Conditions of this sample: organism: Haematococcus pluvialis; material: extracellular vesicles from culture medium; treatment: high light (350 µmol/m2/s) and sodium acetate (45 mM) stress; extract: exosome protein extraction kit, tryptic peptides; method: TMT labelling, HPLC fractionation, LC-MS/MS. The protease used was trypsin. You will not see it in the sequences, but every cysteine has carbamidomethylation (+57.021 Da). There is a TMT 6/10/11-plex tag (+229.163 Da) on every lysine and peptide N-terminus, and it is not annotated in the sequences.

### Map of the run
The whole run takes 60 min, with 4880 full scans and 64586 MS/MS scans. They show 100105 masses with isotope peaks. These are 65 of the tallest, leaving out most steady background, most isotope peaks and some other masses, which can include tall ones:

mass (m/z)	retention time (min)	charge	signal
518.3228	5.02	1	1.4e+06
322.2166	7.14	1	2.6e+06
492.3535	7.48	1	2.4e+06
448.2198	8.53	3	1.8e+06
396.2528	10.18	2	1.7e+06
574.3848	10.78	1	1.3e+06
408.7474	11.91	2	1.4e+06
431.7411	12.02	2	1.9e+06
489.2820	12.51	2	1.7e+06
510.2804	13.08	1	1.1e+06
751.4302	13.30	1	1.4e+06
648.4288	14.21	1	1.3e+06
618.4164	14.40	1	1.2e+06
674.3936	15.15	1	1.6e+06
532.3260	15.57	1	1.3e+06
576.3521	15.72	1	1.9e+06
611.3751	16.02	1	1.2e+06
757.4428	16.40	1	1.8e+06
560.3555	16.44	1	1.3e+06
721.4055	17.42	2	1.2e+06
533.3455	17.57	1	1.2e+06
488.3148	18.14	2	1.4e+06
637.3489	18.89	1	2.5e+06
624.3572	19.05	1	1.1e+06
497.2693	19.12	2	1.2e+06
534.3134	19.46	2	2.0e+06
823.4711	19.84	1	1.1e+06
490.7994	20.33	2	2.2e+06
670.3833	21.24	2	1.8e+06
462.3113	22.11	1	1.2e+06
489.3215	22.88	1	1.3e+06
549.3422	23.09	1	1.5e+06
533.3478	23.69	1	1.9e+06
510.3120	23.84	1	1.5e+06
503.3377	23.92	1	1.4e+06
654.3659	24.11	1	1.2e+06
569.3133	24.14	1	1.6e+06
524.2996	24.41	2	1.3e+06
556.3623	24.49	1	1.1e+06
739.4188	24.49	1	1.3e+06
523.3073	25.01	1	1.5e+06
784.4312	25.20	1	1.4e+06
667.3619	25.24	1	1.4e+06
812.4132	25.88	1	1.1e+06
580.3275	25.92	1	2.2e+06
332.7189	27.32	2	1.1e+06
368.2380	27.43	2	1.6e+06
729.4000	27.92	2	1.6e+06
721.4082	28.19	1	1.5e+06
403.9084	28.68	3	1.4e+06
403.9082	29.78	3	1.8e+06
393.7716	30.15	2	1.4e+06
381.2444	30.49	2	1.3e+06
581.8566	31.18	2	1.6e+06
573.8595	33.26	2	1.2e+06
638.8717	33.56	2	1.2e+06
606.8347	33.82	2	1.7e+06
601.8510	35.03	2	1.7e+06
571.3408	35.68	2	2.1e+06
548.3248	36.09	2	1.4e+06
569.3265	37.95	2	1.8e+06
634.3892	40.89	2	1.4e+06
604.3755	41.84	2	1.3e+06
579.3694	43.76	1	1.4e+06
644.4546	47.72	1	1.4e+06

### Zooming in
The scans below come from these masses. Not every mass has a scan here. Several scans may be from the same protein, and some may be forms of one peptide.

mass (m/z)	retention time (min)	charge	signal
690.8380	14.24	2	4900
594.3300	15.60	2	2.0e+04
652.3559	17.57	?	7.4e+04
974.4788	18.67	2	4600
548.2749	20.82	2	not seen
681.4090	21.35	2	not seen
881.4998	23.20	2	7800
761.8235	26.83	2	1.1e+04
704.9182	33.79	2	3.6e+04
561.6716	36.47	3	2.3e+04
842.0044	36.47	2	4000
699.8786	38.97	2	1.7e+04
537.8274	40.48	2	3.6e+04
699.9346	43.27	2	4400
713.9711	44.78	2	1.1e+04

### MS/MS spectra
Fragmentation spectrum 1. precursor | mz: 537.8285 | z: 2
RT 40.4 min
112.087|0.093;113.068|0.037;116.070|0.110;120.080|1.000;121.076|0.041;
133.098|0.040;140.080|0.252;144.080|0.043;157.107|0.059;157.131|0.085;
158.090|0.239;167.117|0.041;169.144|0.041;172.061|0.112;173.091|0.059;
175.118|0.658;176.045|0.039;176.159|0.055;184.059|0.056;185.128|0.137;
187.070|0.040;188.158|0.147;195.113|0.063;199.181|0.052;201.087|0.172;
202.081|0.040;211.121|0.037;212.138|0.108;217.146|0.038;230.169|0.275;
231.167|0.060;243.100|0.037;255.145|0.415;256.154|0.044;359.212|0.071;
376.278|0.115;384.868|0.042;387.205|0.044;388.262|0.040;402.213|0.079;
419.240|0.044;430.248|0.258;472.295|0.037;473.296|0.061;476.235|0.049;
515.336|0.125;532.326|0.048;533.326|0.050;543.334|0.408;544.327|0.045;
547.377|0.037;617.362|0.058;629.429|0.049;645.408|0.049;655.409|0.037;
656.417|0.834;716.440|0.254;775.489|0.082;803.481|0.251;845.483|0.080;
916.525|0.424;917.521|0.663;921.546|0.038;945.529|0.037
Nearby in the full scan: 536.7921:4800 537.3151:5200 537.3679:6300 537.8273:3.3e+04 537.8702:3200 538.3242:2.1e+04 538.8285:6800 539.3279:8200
Best match: EALLFPR
Conf.: 99%
From: Rieske domain-containing protein (HaLaN_22846, A0A6A0A0T0, Haematococcus lacustris)
Assigned peaks: {"R-NH3 immonium": 112.087, "F immonium": 120.080, "y1-H2O+": 157.107, "y1-NH3+": 158.090, "y1+": 175.118, "int AL": 185.128, "cleaved tag": 230.169, "y2-NH3+": 255.145, "b1+": 359.212, "y3-NH3+": 402.213, "y3+": 419.240, "b2+": 430.248, "a3+": 515.336, "y4+": 532.326, "b3+": 543.334, "y5+": 645.408, "b4+": 656.417, "y6+": 716.440, "a5+": 775.489, "b5+": 803.481}

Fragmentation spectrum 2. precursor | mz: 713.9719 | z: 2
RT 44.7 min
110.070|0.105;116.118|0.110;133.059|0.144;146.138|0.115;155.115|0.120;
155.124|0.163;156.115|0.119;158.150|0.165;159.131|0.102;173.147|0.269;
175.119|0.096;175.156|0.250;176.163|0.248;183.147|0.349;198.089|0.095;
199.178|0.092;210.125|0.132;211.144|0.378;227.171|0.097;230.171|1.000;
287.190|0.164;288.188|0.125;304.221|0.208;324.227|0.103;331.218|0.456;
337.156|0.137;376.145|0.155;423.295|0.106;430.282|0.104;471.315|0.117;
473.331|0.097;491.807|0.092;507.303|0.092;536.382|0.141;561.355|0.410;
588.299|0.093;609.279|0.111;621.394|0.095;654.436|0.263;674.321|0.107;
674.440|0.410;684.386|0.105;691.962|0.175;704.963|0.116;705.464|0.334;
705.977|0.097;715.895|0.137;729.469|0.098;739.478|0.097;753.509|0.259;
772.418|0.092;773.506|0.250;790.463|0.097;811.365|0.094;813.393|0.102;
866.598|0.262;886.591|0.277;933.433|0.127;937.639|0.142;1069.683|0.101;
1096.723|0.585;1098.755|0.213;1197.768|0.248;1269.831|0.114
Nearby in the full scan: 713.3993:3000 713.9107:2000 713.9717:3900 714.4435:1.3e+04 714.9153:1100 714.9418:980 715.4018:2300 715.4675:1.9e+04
Best match: TPILVLANK
Conf.: 99%
From: Uncharacterized protein (HaLaN_26585, A0A6A0A6M2, Haematococcus lacustris)
Assigned peaks: {"cleaved tag": 230.171, "int PIL": 324.227, "b1+": 331.218, "int PILV": 423.295, "int PILVL": 536.382, "y3+": 561.355, "b4+": 654.436, "y4+": 674.440, "p-H2O++": 704.963, "p-NH3++": 705.464, "b5+": 753.509, "y5+": 773.506, "b6+": 866.598, "y6+": 886.591, "b7+": 937.639, "y8+": 1096.723}

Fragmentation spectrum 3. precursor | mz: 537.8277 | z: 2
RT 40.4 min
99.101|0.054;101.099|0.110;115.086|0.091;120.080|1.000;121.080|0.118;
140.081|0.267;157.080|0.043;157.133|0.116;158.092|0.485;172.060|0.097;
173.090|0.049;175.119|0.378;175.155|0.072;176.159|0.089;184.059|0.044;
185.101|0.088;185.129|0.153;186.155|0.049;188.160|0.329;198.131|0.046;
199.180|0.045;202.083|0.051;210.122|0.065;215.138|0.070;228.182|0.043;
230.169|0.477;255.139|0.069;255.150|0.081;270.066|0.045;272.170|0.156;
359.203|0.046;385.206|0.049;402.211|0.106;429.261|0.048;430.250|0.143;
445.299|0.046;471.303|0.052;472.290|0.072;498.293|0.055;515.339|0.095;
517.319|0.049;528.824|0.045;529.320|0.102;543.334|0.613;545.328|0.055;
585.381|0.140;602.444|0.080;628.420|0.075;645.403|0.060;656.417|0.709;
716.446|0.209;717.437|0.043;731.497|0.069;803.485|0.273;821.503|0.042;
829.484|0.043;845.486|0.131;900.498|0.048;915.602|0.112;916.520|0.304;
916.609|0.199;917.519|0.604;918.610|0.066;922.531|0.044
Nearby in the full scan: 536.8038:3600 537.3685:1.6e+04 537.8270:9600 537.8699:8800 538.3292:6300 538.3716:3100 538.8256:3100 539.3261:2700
The same precursor as scan 1 and at about the same time. Recurring here: that scan's b2+, b3+, b4+, b5+, y1+, y5+ and y6+.
Best match: EALLFPR
Conf.: 95%
From: Rieske domain-containing protein (HaLaN_22846, A0A6A0A0T0, Haematococcus lacustris)
Assigned peaks: {"F immonium": 120.080, "int AL-CO": 157.133, "y1-NH3+": 158.092, "y1+": 175.119, "int AL": 185.129, "cleaved tag": 230.169, "y2+": 272.170, "y3-NH3+": 402.211, "b2+": 430.250, "a3+": 515.339, "p-H2O++": 528.824, "p-NH3++": 529.320, "b3+": 543.334, "a4+": 628.420, "y5+": 645.403, "b4+": 656.417, "y6+": 716.446, "b5+": 803.485}

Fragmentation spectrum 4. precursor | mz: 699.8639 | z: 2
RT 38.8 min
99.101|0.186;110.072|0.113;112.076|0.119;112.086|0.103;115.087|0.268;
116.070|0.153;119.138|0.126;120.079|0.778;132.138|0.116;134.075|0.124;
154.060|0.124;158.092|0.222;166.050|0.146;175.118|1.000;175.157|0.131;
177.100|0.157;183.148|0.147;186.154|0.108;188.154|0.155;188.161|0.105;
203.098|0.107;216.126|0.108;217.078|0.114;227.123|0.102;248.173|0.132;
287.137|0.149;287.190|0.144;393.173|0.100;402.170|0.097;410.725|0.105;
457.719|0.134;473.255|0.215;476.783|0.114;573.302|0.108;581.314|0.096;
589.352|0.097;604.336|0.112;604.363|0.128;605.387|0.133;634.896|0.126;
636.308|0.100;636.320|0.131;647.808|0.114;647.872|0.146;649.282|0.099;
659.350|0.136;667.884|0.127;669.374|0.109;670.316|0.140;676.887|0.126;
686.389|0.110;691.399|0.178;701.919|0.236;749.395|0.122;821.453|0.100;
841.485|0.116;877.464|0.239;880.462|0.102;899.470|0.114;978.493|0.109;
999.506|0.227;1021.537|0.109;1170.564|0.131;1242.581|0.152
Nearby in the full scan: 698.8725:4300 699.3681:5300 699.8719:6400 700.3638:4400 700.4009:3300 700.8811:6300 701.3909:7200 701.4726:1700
Best match: GDAYLAGFAER
Conf.: 85%
Runners-up: another sequence or form 15%
From: Bax inhibitor 1 (HaLaN_03653, A0A699YR36, Haematococcus lacustris)
Assigned peaks: {"R-NH3 immonium": 112.086, "F immonium": 120.079, "y1-NH3+": 158.092, "y1+": 175.118, "y2-NH3+": 287.137, "b1+": 287.190, "b3+": 473.255, "b4+": 636.320, "b5+": 749.395, "b7+": 877.464}

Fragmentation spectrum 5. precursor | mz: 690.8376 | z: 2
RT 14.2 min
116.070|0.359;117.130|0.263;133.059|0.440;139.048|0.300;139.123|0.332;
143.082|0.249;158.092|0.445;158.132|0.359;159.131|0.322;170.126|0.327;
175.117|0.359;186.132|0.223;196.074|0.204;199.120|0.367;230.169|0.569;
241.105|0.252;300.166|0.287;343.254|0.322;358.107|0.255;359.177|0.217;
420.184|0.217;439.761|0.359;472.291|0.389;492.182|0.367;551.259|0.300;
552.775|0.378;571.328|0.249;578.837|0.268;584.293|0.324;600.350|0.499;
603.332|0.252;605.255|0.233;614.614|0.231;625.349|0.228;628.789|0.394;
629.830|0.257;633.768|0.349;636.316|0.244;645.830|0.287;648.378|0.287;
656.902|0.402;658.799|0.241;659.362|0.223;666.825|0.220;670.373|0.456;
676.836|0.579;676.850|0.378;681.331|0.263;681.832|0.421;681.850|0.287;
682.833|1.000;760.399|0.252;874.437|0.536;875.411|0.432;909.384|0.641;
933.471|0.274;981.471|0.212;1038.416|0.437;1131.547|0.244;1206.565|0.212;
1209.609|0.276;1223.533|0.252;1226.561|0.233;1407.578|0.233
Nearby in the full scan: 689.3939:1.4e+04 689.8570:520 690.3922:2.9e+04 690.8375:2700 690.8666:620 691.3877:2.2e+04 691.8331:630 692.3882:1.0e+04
Best match: LEQCGGSSASR
Conf.: 99%
From: C-CAP/cofactor C-like domain-containing protein (HaLaN_28900, A0A6A0AC03, Haematococcus lacustris)
Assigned peaks: {"y1-NH3+": 158.092, "y1+": 175.117, "cleaved tag": 230.169, "b1+": 343.254, "b2+": 472.291, "b3+": 600.350, "p-H2O++": 681.832, "b4+": 760.399, "b6+": 874.437, "y9+": 909.384, "y10+": 1038.416, "b10+": 1206.565}

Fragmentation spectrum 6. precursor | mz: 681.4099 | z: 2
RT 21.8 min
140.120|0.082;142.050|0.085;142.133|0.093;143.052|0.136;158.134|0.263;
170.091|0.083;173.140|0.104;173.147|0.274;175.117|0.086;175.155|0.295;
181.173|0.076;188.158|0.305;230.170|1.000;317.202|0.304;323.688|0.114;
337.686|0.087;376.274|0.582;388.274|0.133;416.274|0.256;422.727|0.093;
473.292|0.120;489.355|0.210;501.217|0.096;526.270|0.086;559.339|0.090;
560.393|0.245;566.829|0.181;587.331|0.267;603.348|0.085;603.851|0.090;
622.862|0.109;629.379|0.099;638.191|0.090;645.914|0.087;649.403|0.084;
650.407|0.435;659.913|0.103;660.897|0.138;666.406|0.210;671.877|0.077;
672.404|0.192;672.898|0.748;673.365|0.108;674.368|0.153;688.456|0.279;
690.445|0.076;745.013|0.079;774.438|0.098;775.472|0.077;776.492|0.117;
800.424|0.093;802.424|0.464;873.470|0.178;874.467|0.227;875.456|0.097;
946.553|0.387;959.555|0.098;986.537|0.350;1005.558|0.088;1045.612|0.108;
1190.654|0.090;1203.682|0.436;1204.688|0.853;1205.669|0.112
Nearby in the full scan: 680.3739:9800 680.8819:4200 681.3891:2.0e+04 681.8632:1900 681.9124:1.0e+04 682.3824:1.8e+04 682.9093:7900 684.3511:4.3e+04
Best match: SVGNSQALK
Conf.: 99%
From: Uncharacterized protein (HaLaN_12981, A0A699Z4Q0, Haematococcus lacustris)
Assigned peaks: {"cleaved tag": 230.170, "b1+": 317.202, "y1+": 376.274, "a2+": 388.274, "b2+": 416.274, "b3+": 473.292, "y2+": 489.355, "a4+": 559.339, "y3+": 560.393, "b4+": 587.331, "p-H2O++": 672.404, "p-NH3++": 672.898, "b5+": 674.368, "y4+": 688.456, "y5+": 775.472, "b6+": 802.424, "b7+": 873.470, "y7+": 946.553, "b8+": 986.537, "y8+": 1045.612}

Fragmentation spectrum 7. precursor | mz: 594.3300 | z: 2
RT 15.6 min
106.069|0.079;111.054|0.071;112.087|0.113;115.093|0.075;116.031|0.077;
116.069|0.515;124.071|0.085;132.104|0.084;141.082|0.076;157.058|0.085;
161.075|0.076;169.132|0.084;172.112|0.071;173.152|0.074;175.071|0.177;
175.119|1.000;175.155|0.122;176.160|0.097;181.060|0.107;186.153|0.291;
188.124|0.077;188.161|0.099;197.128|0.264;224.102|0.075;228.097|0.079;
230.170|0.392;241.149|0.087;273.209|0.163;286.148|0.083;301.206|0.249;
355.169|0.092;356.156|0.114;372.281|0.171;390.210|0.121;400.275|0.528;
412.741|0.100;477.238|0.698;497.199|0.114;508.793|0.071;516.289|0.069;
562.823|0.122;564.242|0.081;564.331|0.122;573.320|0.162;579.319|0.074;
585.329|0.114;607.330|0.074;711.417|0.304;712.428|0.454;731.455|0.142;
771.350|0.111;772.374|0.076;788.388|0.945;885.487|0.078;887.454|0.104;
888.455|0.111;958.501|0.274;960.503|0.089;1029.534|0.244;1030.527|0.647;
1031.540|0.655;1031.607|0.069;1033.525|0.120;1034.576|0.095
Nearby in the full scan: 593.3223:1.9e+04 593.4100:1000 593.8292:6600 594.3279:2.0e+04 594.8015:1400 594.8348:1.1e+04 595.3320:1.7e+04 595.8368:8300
Best match: AVPVDSSQR
Conf.: 75%
Runners-up: another sequence or form 25%
From: Inositol hexakisphosphate and diphosphoinositol-pentakisphosphate kinase (HaLaN_19216, A0A699ZZX1, Haematococcus lacustris), if the peptide is right
Assigned peaks: {"R-NH3 immonium": 112.087, "y1+": 175.119, "cleaved tag": 230.170, "a1+": 273.209, "y2-NH3+": 286.148, "b1+": 301.206, "a2+": 372.281, "y3+": 390.210, "b2+": 400.275, "y4+": 477.238, "p-H2O++": 585.329, "b5+": 711.417, "y7+": 788.388, "b7+": 885.487, "y8+": 887.454, "y8+ M+1": 888.455}

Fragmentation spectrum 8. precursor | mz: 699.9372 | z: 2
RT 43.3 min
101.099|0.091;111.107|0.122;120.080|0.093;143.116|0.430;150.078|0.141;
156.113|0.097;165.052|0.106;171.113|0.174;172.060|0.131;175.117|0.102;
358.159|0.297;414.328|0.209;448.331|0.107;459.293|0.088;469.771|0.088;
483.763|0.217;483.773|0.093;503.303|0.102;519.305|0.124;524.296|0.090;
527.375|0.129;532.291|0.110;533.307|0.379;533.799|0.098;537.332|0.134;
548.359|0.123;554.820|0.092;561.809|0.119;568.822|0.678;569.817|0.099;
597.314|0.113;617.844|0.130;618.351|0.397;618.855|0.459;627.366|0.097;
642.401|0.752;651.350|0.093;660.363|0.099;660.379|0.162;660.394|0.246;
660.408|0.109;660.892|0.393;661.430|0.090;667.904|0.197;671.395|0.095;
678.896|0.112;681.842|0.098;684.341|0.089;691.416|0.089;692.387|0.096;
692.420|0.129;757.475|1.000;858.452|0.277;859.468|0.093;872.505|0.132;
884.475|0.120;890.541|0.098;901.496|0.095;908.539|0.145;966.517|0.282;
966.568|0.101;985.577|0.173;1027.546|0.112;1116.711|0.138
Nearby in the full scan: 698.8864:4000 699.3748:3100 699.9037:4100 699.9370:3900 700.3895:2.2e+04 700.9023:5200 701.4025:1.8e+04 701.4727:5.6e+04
Best match: ALLDPLNGK
Conf.: 95%
From: Protein HGH1 homolog (HaLaN_15050, A0A699ZGT5, Haematococcus lacustris)
Assigned peaks: {"b3+": 527.375, "b4+": 642.401, "p-NH3++": 691.416, "y5+": 757.475, "y6+": 872.505, "b7+": 966.568, "y7+": 985.577}

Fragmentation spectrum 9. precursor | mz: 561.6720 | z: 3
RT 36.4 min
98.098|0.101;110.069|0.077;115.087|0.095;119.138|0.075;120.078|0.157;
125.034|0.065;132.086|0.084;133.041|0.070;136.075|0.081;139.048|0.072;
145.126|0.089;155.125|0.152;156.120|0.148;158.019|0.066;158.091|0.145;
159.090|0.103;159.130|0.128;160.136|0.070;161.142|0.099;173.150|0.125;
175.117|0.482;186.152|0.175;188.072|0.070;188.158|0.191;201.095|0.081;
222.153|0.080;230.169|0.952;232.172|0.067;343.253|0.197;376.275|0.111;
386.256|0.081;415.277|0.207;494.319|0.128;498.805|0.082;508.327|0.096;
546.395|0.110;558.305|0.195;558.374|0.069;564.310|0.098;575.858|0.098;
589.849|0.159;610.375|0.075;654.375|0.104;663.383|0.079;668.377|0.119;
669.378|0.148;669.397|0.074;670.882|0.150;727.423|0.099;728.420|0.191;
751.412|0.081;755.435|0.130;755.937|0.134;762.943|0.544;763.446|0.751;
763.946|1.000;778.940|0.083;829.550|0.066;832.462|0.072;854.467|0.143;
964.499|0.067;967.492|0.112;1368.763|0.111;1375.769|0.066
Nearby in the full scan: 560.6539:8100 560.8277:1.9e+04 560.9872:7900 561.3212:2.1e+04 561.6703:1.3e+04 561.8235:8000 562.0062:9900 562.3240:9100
Best match: IKEWYEK
Conf.: 95%
From: Keratin, type I cytoskeletal 10 (KRT10, P13645, Homo sapiens) (or a close relative), a common contaminant
Assigned peaks: {"Y immonium": 136.075, "W immonium": 159.090, "cleaved tag": 230.169, "b1+": 343.253, "y1+": 376.275, "b3++": 415.277, "b4++": 508.327, "b5++": 589.849, "b6++": 654.375, "y3+": 668.377, "y6++": 670.882, "b3+": 829.550, "y4+": 854.467}

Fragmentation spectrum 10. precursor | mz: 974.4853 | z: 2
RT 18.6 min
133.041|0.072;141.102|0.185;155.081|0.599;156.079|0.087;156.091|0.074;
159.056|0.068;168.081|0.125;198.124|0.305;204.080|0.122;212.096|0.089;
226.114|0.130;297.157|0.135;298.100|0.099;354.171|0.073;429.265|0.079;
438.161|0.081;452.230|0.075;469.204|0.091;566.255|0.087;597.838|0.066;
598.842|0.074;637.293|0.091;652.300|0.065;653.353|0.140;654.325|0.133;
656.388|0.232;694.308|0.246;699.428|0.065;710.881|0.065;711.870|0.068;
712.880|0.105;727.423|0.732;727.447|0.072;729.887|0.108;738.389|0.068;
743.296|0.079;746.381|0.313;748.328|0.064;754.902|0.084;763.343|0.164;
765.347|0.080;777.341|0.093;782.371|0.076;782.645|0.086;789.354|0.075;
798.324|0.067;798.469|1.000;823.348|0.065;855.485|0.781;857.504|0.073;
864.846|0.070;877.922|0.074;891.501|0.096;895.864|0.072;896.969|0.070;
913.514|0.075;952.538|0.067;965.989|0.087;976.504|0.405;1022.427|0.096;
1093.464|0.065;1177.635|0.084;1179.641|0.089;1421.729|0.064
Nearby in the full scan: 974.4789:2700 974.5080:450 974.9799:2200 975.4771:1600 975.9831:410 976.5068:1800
Best match: unassigned

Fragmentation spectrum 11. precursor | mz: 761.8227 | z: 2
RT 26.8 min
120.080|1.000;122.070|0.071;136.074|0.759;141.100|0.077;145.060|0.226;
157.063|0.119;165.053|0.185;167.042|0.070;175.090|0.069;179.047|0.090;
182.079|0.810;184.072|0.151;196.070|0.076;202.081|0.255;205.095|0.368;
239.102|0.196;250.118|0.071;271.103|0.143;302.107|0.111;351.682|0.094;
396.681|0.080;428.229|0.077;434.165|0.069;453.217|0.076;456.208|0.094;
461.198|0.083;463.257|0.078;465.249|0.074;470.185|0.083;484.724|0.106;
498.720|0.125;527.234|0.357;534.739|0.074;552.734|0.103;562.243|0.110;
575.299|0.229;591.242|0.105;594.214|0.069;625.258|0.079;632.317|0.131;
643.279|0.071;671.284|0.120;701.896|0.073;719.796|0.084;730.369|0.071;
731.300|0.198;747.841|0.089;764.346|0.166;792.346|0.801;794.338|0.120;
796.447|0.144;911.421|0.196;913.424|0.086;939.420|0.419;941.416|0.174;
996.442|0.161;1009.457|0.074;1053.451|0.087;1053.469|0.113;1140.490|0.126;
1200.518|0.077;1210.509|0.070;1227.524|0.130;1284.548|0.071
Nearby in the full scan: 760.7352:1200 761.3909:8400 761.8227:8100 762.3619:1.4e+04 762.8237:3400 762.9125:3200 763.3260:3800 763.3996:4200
Best match: GSSGGGCFGGSSGGY
Conf.: 99%
From: Keratin, type I cytoskeletal 10 (KRT10, P13645, Homo sapiens) (or a close relative), a common contaminant
Assigned peaks: {"F immonium": 120.080, "Y immonium": 136.074, "int SG": 145.060, "y1+": 182.079, "int SGG-H2O": 184.072, "int SGG": 202.081, "int FG": 205.095, "y2+": 239.102, "y5+": 470.185, "b5+": 575.299, "b6+": 632.317, "y8+": 731.300, "b7+": 792.346, "a8+": 911.421, "b8+": 939.420, "b9+": 996.442, "b10+": 1053.469, "b11+": 1140.490, "b12+": 1227.524, "b13+": 1284.548}

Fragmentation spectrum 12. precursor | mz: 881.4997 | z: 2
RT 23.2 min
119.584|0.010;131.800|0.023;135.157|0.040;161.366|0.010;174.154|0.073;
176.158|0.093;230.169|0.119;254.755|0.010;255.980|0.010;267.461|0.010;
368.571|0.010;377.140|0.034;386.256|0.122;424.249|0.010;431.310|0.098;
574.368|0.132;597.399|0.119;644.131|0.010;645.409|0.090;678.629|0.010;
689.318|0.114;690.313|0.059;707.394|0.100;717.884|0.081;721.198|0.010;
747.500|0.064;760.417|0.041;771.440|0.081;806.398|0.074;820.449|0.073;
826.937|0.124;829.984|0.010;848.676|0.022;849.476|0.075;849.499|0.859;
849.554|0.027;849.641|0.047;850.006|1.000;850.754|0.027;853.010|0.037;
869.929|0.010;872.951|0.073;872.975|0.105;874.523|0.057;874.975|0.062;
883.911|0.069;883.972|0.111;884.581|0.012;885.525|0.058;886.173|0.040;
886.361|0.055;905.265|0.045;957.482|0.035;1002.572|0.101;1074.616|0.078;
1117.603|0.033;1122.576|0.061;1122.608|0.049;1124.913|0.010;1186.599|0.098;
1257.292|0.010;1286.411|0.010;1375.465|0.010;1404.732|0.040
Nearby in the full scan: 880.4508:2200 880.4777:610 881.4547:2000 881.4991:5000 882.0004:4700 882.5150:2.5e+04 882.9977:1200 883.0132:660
Best match: VGVGM[Oxidation]AGAQTAPTK
Conf.: 90%
From: PAS domain-containing protein (HaLaN_09840, A0A699Z3B6, Haematococcus lacustris)
Assigned peaks: {"cleaved tag": 230.169, "b2+": 386.256, "y3+": 574.368, "y4+": 645.409, "b6+": 760.417, "p-CH4SO++": 849.499, "p-CH4SO++ M+1": 850.006, "p-NH3++": 872.975, "y6+": 874.523, "y8+": 1002.572, "b10+": 1117.603}

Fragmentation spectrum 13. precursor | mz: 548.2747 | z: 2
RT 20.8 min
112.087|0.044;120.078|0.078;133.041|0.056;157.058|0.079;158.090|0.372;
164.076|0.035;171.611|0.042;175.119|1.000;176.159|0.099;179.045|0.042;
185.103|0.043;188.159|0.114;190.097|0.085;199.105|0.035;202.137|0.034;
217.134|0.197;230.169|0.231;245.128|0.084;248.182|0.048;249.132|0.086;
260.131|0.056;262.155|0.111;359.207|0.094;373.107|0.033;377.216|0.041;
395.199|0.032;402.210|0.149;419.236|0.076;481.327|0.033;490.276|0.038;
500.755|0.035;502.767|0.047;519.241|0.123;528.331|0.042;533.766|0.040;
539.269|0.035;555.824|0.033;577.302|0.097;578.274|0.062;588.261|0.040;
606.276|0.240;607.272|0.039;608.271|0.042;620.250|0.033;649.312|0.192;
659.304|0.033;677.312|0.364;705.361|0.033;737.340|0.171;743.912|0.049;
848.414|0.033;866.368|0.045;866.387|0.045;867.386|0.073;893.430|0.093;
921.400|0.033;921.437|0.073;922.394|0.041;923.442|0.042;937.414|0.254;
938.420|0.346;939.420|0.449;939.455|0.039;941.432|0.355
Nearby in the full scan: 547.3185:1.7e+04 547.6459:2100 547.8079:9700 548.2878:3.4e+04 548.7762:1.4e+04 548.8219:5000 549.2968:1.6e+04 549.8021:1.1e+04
Best match: ECSAPFR
Conf.: 95%
From: Uncharacterized protein (HaLaN_05662, A0A699Z4J7, Haematococcus lacustris)
Assigned peaks: {"R-NH3 immonium": 112.087, "F immonium": 120.078, "C(cam) immonium": 133.041, "y1-NH3+": 158.090, "y1+": 175.119, "int PF-CO": 217.134, "cleaved tag": 230.169, "int PF": 245.128, "b1+": 359.207, "y3-NH3+": 402.210, "y3+": 419.236, "y4+": 490.276, "b2+": 519.241, "p-H2O++": 539.269, "y5+": 577.302, "a3+": 578.274, "b3-H2O+": 588.261, "b3+": 606.276, "a4+": 649.312, "b4-H2O+": 659.304, "b4+": 677.312, "y6+": 737.340, "a6+": 893.430, "b6+": 921.437}

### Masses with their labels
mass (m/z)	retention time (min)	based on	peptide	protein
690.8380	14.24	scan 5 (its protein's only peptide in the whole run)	LEQCGGSSASR	C-CAP/cofactor C-like domain-containing protein (A0A6A0AC03) (rests on one peptide)
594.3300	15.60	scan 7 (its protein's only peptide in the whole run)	AVPVDSSQR (uncertain)	Inositol hexakisphosphate and diphosphoinositol-pentakisphosphate kinase (A0A699ZZX1), if the peptide is right (rests on one peptide)
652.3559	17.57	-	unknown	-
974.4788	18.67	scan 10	unknown	-
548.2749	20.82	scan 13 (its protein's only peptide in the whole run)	ECSAPFR	Uncharacterized protein (A0A699Z4J7) (rests on one peptide)
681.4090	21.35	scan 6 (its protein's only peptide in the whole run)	SVGNSQALK	Uncharacterized protein (A0A699Z4Q0) (rests on one peptide)
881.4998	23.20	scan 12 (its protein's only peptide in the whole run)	VGVGM[Oxidation]AGAQTAPTK	PAS domain-containing protein (A0A699Z3B6) (rests on one peptide)
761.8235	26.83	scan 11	GSSGGGCFGGSSGGY	KRT10 of Homo sapiens (or a close relative), a contaminant
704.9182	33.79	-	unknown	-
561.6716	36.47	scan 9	IKEWYEK	KRT10 of Homo sapiens (or a close relative), a contaminant
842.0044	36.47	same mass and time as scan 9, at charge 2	IKEWYEK	KRT10 of Homo sapiens (or a close relative), a contaminant
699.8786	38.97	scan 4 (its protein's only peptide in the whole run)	GDAYLAGFAER	Bax inhibitor 1 (A0A699YR36) (rests on one peptide)
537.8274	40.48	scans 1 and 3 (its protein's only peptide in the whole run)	EALLFPR	Rieske domain-containing protein (A0A6A0A0T0) (rests on one peptide)
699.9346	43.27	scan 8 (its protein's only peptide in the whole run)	ALLDPLNGK	Protein HGH1 homolog (A0A699ZGT5) (rests on one peptide)
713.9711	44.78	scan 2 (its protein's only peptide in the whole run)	TPILVLANK	Uncharacterized protein (A0A6A0A6M2) (rests on one peptide)

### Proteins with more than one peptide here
- Scans 9 and 11: 2 peptides of Keratin, type I cytoskeletal 10 (KRT10, P13645, Homo sapiens), a common contaminant. These scans cover residues 60-74 and 178-184 of its 584 residues.